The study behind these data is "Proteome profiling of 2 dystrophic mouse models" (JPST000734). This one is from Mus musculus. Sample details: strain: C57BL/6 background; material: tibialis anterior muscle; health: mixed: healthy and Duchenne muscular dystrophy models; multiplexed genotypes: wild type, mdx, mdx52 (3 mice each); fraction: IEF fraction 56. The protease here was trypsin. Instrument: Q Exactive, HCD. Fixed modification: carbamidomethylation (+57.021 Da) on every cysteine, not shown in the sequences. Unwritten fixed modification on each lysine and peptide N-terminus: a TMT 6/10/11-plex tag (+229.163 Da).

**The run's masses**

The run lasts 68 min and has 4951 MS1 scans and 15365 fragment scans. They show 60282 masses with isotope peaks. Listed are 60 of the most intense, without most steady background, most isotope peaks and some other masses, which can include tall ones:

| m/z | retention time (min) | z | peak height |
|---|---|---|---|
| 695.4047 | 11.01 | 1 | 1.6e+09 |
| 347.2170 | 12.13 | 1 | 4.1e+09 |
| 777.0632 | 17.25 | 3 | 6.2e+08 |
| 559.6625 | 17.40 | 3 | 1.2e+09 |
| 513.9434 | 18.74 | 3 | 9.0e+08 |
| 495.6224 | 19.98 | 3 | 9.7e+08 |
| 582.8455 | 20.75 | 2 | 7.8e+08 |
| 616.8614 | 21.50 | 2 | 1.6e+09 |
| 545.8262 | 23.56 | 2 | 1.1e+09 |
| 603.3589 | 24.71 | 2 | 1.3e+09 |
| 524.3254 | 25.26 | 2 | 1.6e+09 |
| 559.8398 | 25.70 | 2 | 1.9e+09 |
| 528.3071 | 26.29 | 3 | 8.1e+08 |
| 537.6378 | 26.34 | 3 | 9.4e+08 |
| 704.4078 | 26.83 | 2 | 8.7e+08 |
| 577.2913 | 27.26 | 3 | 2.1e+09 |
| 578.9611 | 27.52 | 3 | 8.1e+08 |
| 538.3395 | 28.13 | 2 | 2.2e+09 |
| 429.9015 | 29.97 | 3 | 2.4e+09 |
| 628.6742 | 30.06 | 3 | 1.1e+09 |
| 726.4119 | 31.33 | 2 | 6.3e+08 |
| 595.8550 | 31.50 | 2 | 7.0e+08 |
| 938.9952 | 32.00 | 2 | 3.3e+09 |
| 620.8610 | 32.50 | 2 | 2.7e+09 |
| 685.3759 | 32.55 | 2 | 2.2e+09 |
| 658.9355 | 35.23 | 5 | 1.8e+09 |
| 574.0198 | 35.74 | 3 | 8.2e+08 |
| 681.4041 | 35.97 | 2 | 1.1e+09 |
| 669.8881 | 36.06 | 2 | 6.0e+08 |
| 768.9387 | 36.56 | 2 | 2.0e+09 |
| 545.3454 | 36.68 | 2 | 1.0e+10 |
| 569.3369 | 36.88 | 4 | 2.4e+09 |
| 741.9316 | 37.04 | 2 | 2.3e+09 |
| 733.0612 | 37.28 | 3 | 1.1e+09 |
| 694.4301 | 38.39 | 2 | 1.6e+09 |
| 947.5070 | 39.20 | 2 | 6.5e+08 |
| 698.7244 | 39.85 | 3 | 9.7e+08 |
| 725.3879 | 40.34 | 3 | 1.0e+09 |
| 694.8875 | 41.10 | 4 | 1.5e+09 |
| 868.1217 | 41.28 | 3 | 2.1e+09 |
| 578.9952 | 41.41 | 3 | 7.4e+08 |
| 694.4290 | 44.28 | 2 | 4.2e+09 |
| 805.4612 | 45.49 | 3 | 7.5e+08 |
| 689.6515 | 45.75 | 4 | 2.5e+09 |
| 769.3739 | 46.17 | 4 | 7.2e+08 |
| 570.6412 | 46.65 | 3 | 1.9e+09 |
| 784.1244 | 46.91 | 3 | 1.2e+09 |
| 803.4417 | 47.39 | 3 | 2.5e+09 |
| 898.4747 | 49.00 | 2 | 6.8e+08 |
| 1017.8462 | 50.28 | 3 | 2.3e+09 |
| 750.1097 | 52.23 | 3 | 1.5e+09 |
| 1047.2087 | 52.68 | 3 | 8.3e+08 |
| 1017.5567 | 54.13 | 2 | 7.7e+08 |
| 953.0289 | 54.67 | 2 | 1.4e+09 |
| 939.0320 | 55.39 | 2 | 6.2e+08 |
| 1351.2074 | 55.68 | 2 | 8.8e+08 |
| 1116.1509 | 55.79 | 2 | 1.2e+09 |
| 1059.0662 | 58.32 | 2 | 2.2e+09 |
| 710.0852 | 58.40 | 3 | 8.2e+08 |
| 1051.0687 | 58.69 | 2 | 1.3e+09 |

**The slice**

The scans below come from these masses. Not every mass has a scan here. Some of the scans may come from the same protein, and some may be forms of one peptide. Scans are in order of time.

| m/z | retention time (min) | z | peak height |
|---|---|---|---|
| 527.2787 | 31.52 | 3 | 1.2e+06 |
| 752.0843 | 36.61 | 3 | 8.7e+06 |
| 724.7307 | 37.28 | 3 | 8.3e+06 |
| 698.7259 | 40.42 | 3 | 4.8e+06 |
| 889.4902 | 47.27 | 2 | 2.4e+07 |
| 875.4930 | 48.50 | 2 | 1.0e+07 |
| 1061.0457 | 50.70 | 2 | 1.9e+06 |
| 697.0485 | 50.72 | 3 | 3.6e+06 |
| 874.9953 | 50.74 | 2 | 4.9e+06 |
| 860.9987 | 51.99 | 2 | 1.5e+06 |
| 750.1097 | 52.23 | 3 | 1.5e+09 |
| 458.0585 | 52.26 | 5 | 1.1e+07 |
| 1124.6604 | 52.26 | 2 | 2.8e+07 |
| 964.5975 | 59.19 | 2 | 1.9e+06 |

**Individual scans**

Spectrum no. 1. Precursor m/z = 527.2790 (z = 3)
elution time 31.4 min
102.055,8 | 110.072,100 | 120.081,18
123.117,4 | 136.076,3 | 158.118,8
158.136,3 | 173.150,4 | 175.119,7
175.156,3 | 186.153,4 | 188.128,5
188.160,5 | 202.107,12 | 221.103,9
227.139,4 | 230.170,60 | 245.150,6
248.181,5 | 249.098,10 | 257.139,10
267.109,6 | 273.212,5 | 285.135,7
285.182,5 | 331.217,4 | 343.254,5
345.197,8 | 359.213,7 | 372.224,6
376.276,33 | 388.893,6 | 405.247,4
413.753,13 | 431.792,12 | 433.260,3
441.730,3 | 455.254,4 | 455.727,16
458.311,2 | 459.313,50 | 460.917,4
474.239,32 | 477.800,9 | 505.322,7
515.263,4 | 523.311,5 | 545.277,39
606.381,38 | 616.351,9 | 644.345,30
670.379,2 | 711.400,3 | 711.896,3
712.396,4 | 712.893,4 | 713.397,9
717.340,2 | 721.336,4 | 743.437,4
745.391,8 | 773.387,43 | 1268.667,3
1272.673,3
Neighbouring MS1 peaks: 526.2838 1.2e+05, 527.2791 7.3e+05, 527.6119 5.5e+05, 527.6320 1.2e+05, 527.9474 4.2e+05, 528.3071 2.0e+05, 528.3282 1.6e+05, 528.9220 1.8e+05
Best match: EDAVEHFM(ox)K
Certainty: 99%
Also possible: -
Explained peaks: 102.055 is imm E | 110.072 is imm H | 120.081 is imm F | 230.170 is whole tag | 249.098 is internal EH-H2O | 257.139 is internal HF-CO | 267.109 is internal EH | 285.135 is internal HF | 331.217 is a1 | 359.213 is b1 | 376.276 is y1 | 455.727 is b6^2 | 459.313 is y2-CH4SO | 474.239 is b2 | 523.311 is y2 | 545.277 is b3 | 606.381 is y3-CH4SO | 616.351 is a4 | 644.345 is b4 | 670.379 is y3 | 743.437 is y4-CH4SO | 745.391 is a5 | 773.387 is b5

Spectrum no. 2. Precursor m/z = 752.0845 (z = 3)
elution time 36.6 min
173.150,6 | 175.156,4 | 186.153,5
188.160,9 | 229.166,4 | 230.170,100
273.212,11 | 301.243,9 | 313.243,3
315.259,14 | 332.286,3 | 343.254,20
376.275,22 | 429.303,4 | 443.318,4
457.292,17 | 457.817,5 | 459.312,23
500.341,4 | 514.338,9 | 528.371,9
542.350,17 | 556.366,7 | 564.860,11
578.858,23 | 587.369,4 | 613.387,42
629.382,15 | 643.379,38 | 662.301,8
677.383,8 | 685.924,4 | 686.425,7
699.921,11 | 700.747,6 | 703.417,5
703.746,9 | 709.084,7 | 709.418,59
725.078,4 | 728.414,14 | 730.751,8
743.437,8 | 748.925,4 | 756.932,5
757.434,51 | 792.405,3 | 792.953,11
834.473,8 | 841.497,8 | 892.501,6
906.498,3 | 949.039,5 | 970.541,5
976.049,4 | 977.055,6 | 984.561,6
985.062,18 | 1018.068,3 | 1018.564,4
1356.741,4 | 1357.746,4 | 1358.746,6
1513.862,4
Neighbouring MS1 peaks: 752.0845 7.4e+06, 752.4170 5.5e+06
Best match: LNVKNEELDAM(ox)M(ox)K
Certainty: 99%
Also possible: -
Explained peaks: 230.170 is whole tag | 315.259 is a1 | 343.254 is b1 | 376.275 is y1 | 429.303 is a2 | 457.292 is b2 | 459.312 is y2-CH4SO | 514.338 is b5^2 | 528.371 is a3 | 556.366 is b3 | 578.858 is b6^2 | 643.379 is b7^2 | 677.383 is y4-CH4SO | 699.921 is b8^2 | 730.751 is parent-CH4SO^3 | 748.925 is b9-NH3^2 | 757.434 is b9^2 | 792.953 is b10^2 | 1513.862 is b9

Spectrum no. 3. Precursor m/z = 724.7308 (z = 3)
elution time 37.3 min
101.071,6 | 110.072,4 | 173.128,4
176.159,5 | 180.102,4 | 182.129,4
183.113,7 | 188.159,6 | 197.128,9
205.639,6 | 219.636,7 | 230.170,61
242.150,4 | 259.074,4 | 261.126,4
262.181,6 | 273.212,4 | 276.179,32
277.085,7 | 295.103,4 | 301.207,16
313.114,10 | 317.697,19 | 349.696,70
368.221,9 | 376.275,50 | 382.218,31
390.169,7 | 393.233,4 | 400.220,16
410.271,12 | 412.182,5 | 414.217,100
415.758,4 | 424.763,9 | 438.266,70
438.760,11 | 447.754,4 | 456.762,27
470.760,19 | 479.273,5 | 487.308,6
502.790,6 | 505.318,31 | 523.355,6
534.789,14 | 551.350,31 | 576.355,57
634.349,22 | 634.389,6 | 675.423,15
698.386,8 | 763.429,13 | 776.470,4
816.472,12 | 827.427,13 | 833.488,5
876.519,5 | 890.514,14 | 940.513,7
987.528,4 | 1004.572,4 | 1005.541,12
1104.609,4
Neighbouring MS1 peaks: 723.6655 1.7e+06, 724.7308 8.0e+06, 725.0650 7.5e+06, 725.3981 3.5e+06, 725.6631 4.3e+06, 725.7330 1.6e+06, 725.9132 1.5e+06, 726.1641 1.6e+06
Best match: AHLM(ox)EIQVN(deam)GGTVAEK
Certainty: 99%
Also possible: -
Explained peaks: 101.071 is imm Q | 110.072 is imm H | 219.636 is b2^2 | 230.170 is whole tag | 242.150 is internal IQ | 259.074 is internal M(ox)E-H2O | 261.126 is internal LM(ox) | 273.212 is a1 | 276.179 is b3^2 | 277.085 is internal M(ox)E | 301.207 is b1 | 349.696 is b4^2 | 376.275 is y1 | 390.169 is internal LM(ox)E | 410.271 is a2 | 414.217 is b5^2 | 438.266 is b2 | 470.760 is b6^2 | 487.308 is y2-H2O | 505.318 is y2 | 523.355 is a3 | 534.789 is b7^2 | 551.350 is b3 | 576.355 is y3 | 634.389 is b4-CH4SO | 675.423 is y4 | 698.386 is b4 | 763.429 is b5-CH4SO | 776.470 is y5 | 816.472 is y6-NH3 | 827.427 is b5 | 833.488 is y6 | 876.519 is b6-CH4SO | 890.514 is y7 | 940.513 is b6 | 987.528 is y8-H2O | 1004.572 is b7-CH4SO | 1005.541 is y8 | 1104.609 is y9

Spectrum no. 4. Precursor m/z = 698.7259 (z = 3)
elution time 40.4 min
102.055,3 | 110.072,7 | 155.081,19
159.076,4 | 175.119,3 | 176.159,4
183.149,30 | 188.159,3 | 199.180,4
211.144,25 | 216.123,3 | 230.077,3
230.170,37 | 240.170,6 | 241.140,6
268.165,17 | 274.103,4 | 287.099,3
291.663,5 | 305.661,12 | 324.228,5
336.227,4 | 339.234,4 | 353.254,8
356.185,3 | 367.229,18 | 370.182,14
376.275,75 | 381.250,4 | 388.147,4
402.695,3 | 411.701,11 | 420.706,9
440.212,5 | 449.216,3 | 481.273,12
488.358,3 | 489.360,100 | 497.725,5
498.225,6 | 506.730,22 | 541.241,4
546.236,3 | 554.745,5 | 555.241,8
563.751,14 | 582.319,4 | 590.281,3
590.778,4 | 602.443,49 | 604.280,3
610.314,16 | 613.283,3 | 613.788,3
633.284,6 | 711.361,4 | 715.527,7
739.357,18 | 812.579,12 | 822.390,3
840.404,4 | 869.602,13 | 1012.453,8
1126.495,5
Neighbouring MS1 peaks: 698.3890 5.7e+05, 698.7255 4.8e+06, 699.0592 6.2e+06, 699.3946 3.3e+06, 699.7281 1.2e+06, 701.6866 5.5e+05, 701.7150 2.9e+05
Best match: HNEETGDNVGPLIIK
Certainty: 99%
Also possible: -
Explained peaks: 102.055 is imm E | 110.072 is imm H | 155.081 is internal GP | 159.076 is internal TG | 183.149 is internal PL-CO | 211.144 is internal PL | 230.077 is internal DN | 230.170 is whole tag | 241.140 is b2^2 | 268.165 is internal GPL | 274.103 is internal TGD | 287.099 is internal GDN | 305.661 is b3^2 | 324.228 is internal PLI | 339.234 is a1 | 367.229 is b1 | 370.182 is b4^2 | 376.275 is y1 | 381.250 is internal GPLI | 388.147 is internal TGDN | 411.701 is b5-H2O^2 | 420.706 is b5^2 | 440.212 is b6-H2O^2 | 449.216 is b6^2 | 481.273 is b2 | 489.360 is y2 | 497.725 is b7-H2O^2 | 498.225 is b7-H2O^2 M+1 | 506.730 is b7^2 | 554.745 is b8-H2O^2 | 555.241 is b8-NH3^2 | 563.751 is b8^2 | 582.319 is a3 | 602.443 is y3 | 604.280 is b9-H2O^2 | 610.314 is b3 | 613.283 is b9^2 | 613.788 is b9^2 M+1 | 633.284 is b10-NH3^2 | 711.361 is a4 | 715.527 is y4 | 739.357 is b4 | 812.579 is y5 | 822.390 is b5-H2O | 840.404 is b5 | 869.602 is y6 | 1012.453 is b7 | 1126.495 is b8

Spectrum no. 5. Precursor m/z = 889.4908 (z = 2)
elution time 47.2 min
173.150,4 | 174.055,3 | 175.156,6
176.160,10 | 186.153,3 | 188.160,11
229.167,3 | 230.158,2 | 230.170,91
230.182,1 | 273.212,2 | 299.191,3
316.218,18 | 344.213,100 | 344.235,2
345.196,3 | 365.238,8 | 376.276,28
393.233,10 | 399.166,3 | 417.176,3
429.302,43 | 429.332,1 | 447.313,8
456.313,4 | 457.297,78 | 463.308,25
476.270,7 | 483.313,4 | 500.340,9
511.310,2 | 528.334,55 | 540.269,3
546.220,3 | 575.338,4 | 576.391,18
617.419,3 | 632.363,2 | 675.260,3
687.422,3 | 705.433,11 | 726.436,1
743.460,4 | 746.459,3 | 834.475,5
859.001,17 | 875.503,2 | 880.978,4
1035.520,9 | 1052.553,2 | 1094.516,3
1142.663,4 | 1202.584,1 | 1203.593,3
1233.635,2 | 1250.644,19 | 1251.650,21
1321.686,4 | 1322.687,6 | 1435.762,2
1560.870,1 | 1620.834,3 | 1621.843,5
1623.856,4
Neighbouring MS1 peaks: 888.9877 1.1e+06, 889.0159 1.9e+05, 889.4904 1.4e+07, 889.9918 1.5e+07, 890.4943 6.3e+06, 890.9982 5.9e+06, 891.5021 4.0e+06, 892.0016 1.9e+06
Best match: NLAPTW(diox)EELSK
Certainty: 90%
Also possible: -
Explained peaks: 230.170 is whole tag | 316.218 is a1 | 344.213 is b1 | 376.276 is y1 | 399.166 is internal PTW(diox)-H2O | 417.176 is internal PTW(diox) | 429.302 is a2 | 457.297 is b2 | 463.308 is y2 | 500.340 is a3 | 511.310 is b3-NH3 | 528.334 is b3 | 546.220 is internal PTW(diox)E | 576.391 is y3 | 675.260 is internal PTW(diox)EE | 687.422 is y4-H2O | 705.433 is y4 | 726.436 is b5 | 834.475 is y5 | 880.978 is parent-NH3^2 | 1035.520 is y6-NH3 | 1052.553 is y6 | 1202.584 is b8 | 1250.644 is y8 | 1251.650 is y8 M+1 | 1321.686 is y9 | 1322.687 is y9 M+1

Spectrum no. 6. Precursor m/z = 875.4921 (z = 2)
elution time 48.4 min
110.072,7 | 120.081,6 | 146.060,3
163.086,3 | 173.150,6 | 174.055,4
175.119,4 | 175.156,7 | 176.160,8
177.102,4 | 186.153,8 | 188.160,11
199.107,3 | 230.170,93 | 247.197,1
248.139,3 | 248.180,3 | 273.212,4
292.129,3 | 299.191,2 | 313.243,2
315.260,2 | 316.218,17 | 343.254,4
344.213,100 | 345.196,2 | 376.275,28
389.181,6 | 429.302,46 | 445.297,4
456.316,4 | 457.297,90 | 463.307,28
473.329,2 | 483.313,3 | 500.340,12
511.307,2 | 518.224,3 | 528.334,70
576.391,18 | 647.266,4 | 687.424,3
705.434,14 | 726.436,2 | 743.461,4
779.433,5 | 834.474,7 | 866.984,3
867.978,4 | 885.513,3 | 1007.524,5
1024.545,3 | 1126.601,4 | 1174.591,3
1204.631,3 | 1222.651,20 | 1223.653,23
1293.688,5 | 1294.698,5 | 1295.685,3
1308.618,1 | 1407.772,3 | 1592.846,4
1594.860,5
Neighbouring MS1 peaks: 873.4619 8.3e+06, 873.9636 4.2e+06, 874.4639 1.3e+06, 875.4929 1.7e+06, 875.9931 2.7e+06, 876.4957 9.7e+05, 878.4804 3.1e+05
Compared with scan 5, this peptide measures about 28.00 Da lighter. Shared peaks include scan 5's b2, b3, b5, y1, y2, y3, y4 and y5. Shifted by that mass: that scan's b8 to 1174.591, y6 to 1024.545, y8 to 1222.651, y9 to 1293.688.
Best match: NLAPTW(kyn)EELSK
Certainty: 90%
Also possible: -
Explained peaks: 199.107 is internal PT | 230.170 is whole tag | 292.129 is internal TW(kyn) | 316.218 is a1 | 344.213 is b1 | 376.275 is y1 | 389.181 is internal PTW(kyn) | 429.302 is a2 | 445.297 is y2-H2O | 457.297 is b2 | 463.307 is y2 | 500.340 is a3 | 511.307 is b3-NH3 | 518.224 is internal PTW(kyn)E | 528.334 is b3 | 576.391 is y3 | 647.266 is internal PTW(kyn)EE | 687.424 is y4-H2O | 705.434 is y4 | 726.436 is b5 | 834.474 is y5 | 866.984 is parent-NH3^2 | 1007.524 is y6-NH3 | 1024.545 is y6 | 1174.591 is b8 | 1204.631 is y8-H2O | 1222.651 is y8 | 1223.653 is y8 M+1 | 1293.688 is y9 | 1294.698 is y9 M+1

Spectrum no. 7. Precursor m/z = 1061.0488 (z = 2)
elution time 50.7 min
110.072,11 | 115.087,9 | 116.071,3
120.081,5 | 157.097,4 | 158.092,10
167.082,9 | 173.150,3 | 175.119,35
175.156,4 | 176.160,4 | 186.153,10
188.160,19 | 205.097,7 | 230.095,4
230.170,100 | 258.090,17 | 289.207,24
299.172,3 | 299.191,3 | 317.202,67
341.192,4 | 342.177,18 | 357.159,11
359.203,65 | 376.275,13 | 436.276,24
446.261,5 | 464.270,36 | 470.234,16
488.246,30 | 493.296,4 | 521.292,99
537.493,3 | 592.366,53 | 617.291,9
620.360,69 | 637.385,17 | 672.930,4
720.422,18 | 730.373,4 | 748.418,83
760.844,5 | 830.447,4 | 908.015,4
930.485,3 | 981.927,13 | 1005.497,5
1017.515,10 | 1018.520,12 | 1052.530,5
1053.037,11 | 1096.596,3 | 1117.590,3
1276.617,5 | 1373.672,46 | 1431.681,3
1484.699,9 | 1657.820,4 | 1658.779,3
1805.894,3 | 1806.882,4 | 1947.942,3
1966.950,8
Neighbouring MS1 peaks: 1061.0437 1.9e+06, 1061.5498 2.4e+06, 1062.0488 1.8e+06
Best match: SFGVQPCVSTVLEEPSR
Certainty: 99%
Also possible: -
Explained peaks: 120.081 is imm F | 157.097 is internal GV | 158.092 is y1-NH3 | 175.119 is y1 | 205.097 is internal FG | 230.095 is internal PC-CO | 230.170 is whole tag | 258.090 is internal PC | 289.207 is a1 | 317.202 is b1 | 341.192 is y3-H2O | 342.177 is y3-NH3 | 357.159 is internal PCV | 359.203 is y3 | 436.276 is a2 | 446.261 is b2-H2O | 464.270 is b2 | 470.234 is y4-H2O | 488.246 is y4 | 493.296 is a3 | 521.292 is b3 | 592.366 is a4 | 617.291 is y5 | 620.360 is b4 | 720.422 is a5 | 730.373 is y6 | 748.418 is b5 | 930.485 is y8 | 1005.497 is b7 | 1017.515 is y9 | 1018.520 is y9 M+1 | 1052.530 is parent-NH3^2 | 1053.037 is parent-NH3^2 M+1 | 1276.617 is y11 | 1373.672 is y12 | 1484.699 is y13-NH3 | 1657.820 is y15

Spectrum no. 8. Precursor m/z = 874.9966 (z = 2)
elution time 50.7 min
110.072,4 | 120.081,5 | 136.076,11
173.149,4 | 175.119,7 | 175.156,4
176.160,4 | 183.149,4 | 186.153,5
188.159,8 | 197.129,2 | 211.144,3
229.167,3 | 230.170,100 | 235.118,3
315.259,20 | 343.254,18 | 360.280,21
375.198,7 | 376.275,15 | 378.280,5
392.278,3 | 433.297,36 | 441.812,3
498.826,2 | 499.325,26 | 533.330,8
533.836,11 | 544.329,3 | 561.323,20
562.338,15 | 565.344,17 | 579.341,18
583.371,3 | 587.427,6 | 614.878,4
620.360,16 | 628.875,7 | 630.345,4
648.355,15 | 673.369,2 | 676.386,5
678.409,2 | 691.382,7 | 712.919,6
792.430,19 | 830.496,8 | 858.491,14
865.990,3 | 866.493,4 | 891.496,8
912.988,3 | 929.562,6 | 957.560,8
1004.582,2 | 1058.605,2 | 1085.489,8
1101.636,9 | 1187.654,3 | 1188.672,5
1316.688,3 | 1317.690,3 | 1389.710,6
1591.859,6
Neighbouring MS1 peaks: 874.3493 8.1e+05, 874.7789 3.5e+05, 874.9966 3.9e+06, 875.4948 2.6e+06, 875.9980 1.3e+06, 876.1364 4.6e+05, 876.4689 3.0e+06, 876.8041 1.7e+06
Best match: IW(diox)SPLVTEEGK
Certainty: 90%
Also possible: -
Explained peaks: 183.149 is internal PL-CO | 211.144 is internal PL | 230.170 is whole tag | 315.259 is a1 | 343.254 is b1 | 376.275 is y1 | 433.297 is y2 | 533.330 is a2 | 544.329 is y3-H2O | 561.323 is b2 | 562.338 is y3 | 620.360 is a3 | 630.345 is b3-H2O | 648.355 is b3 | 673.369 is y4-H2O | 691.382 is y4 | 792.430 is y5 | 830.496 is a5 | 858.491 is b5 | 865.990 is parent-H2O^2 | 866.493 is parent-H2O^2 M+1 | 891.496 is y6 | 929.562 is a6 | 957.560 is b6 | 1004.582 is y7 | 1058.605 is b7 | 1101.636 is y8 | 1187.654 is b8 | 1188.672 is y9 | 1316.688 is b9 | 1317.690 is b9 M+1 | 1389.710 is y10-NH3

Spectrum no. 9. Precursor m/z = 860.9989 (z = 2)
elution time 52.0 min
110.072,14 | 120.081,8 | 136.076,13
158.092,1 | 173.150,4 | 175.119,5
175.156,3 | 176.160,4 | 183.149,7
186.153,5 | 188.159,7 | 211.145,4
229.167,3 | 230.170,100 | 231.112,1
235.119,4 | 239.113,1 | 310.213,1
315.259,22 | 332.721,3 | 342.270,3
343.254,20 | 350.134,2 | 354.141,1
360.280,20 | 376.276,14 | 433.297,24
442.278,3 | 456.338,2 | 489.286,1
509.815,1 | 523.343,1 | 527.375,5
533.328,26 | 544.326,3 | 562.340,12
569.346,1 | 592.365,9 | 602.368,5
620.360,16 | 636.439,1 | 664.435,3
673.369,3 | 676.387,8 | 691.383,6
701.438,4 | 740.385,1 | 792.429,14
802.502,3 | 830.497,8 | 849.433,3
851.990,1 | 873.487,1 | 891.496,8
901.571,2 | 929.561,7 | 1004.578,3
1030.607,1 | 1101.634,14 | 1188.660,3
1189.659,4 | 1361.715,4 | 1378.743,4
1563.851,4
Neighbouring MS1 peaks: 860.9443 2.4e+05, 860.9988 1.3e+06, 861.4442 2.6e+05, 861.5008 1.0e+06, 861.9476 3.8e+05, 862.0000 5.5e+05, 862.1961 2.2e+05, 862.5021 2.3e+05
Against scan 8, the neutral mass is about 28.00 Da lighter. The peaks in common include that scan's y2, y3, y4, y5, y6, y7, y8 and y9. Moved by the same mass: scan 8's b2 to 533.328, b3 to 620.360, b5 to 830.497, b6 to 929.561, b7 to 1030.607.
Best match: IW(kyn)SPLVTEEGK
Certainty: 90%
Also possible: -
Explained peaks: 183.149 is internal PL-CO | 211.145 is internal PL | 230.170 is whole tag | 310.213 is internal PLV | 315.259 is a1 | 343.254 is b1 | 376.276 is y1 | 433.297 is y2 | 533.328 is b2 | 544.326 is y3-H2O | 562.340 is y3 | 592.365 is a3 | 620.360 is b3 | 673.369 is y4-H2O | 691.383 is y4 | 792.429 is y5 | 802.502 is a5 | 830.497 is b5 | 851.990 is parent-H2O^2 | 873.487 is y6-H2O | 891.496 is y6 | 901.571 is a6 | 929.561 is b6 | 1004.578 is y7 | 1030.607 is b7 | 1101.634 is y8 | 1188.660 is y9 | 1189.659 is y9 M+1 | 1361.715 is y10-NH3 | 1378.743 is y10

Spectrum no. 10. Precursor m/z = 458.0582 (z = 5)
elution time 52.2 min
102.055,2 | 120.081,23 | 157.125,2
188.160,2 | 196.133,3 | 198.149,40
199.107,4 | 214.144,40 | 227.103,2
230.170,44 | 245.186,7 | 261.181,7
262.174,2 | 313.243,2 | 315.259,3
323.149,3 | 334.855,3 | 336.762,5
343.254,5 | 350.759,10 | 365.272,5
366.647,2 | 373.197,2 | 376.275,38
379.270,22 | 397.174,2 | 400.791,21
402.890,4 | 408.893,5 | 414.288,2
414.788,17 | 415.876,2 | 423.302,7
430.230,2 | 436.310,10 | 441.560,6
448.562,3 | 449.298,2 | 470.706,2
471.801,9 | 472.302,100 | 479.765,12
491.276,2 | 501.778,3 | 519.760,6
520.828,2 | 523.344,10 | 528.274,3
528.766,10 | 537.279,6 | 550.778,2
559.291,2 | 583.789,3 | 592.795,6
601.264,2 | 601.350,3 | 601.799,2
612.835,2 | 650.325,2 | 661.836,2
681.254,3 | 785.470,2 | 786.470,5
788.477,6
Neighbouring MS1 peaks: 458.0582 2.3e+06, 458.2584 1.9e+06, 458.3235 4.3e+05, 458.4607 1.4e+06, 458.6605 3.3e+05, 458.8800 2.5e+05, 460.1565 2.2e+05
Best match: LKGADPEDVITGAFK, carrying a calcium ion in place of two protons (+37.947 Da) at an undetermined site
Certainty: 90%
Also possible: -
Explained peaks: 102.055 is imm E | 120.081 is imm F | 199.107 is internal PE-CO | 227.103 is internal PE | 230.170 is whole tag | 262.174 is y2^2 | 315.259 is a1 | 343.254 is b1 | 350.759 is b2^2 | 376.275 is y1 | 379.270 is b3^2 | 414.788 is b4^2 | 472.302 is b5^2 | 520.828 is b6^2 | 523.344 is y2 | 550.778 is y8-NH3^2 | 559.291 is y8^2 | 601.350 is internal KGAD | 661.836 is b8^2

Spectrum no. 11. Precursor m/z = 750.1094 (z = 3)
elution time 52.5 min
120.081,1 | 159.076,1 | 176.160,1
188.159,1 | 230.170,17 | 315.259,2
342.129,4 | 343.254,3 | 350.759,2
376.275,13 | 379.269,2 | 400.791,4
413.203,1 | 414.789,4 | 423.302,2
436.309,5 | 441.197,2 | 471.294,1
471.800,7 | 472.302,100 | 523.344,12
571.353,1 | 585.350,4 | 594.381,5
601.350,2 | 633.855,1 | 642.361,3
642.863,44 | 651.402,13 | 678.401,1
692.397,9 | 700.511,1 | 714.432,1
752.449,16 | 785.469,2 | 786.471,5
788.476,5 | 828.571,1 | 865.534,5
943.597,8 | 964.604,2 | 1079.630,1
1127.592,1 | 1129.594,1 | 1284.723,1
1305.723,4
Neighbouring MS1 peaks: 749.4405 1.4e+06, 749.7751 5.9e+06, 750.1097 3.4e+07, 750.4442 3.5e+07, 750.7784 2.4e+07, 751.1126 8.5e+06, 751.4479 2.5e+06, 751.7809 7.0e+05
Against scan 10, this peptide measures about 37.95 Da lighter. The peaks in common include that scan's b1, b2^2, b3^2, b4^2, b5^2, y1 and y2. Shifted by that mass, divided by the ion's charge: that scan's b8^2 to 642.863.
Best match: LKGADPEDVITGAFK
Certainty: 99%
Also possible: -
Explained peaks: 120.081 is imm F | 159.076 is internal TG | 230.170 is whole tag | 315.259 is a1 | 342.129 is internal DPE | 343.254 is b1 | 350.759 is b2^2 | 376.275 is y1 | 379.269 is b3^2 | 414.789 is b4^2 | 441.197 is internal PEDV | 472.302 is b5^2 | 523.344 is y2 | 585.350 is b7^2 | 594.381 is y3 | 601.350 is internal KGAD | 633.855 is b8-H2O^2 | 642.863 is b8^2 | 651.402 is y4 | 692.397 is b9^2 | 700.511 is b2 | 752.449 is y5 | 828.571 is b4 | 865.534 is y6 | 943.597 is b5 | 964.604 is y7 | 1079.630 is y8 | 1284.723 is b8 | 1305.723 is y10

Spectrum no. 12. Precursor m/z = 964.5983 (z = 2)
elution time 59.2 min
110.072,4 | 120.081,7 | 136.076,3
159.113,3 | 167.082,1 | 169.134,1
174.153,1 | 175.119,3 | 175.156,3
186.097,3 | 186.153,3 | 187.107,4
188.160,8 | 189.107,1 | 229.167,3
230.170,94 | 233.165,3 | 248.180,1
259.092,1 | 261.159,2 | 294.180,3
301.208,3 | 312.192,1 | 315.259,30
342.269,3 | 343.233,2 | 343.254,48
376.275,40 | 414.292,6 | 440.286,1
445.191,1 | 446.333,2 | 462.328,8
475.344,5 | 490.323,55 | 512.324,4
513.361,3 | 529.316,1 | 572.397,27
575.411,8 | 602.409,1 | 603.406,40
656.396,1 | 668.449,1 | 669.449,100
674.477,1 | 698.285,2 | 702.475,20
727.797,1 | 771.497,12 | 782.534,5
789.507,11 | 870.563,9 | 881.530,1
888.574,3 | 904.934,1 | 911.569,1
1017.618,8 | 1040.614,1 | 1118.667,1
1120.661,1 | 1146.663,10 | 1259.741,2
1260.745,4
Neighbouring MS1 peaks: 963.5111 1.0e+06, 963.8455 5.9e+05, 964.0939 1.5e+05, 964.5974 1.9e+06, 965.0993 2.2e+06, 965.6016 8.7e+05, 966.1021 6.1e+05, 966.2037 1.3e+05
Best match: IFIVSVEELPPVK
Certainty: 99%
Also possible: -
Explained peaks: 120.081 is imm F | 159.113 is internal VS-CO | 187.107 is internal VS | 230.170 is whole tag | 233.165 is internal FI-CO | 259.092 is internal EE | 261.159 is internal FI | 294.180 is internal PPV | 315.259 is a1 | 343.254 is b1 | 376.275 is y1 | 445.191 is internal SVEE | 462.328 is a2 | 475.344 is y2 | 490.323 is b2 | 572.397 is y3 | 575.411 is a3 | 603.406 is b3 | 669.449 is y4 | 674.477 is a4 | 702.475 is b4 | 771.497 is b5-H2O | 782.534 is y5 | 789.507 is b5 | 870.563 is b6-H2O | 888.574 is b6 | 911.569 is y6 | 1017.618 is b7 | 1040.614 is y7 | 1118.667 is a8 | 1146.663 is b8 | 1259.741 is b9

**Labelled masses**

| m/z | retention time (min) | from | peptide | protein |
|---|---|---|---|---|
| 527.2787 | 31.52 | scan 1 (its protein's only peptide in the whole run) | EDAVEHFM(ox)K | Parp1 (rests on one peptide) |
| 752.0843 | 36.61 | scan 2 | LNVKNEELDAM(ox)M(ox)K | Myl11 |
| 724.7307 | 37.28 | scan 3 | AHLM(ox)EIQVN(deam)GGTVAEK | Rpl3 |
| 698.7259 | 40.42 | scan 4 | HNEETGDNVGPLIIK | Cisd1 |
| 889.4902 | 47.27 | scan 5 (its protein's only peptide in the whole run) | NLAPTW(diox)EELSK | Txndc5 (rests on one peptide) |
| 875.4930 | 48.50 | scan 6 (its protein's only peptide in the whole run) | NLAPTW(kyn)EELSK | Txndc5 (rests on one peptide) |
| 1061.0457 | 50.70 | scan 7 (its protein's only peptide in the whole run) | SFGVQPCVSTVLEEPSR | Fbxo30 (rests on one peptide) |
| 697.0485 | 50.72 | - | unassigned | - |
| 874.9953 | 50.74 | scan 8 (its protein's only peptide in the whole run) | IW(diox)SPLVTEEGK | Pdlim1 (rests on one peptide) |
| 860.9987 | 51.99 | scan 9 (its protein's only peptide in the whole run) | IW(kyn)SPLVTEEGK | Pdlim1 (rests on one peptide) |
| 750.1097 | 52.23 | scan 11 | LKGADPEDVITGAFK | Myl11 |
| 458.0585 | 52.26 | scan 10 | LKGADPEDVITGAFK with a calcium ion in place of two protons (+37.947 Da) (unlocalised) | Myl11 |
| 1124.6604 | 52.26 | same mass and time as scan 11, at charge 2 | LKGADPEDVITGAFK | Myl11 |
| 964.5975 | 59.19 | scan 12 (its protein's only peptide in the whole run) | IFIVSVEELPPVK | Obsl1 (rests on one peptide) |

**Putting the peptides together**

- Scans 2, 10 and 11: 2 peptides of Myosin regulatory light chain 11 (Myl11, P97457). These scans cover residues 60-72 and 91-105 of its 169 residues.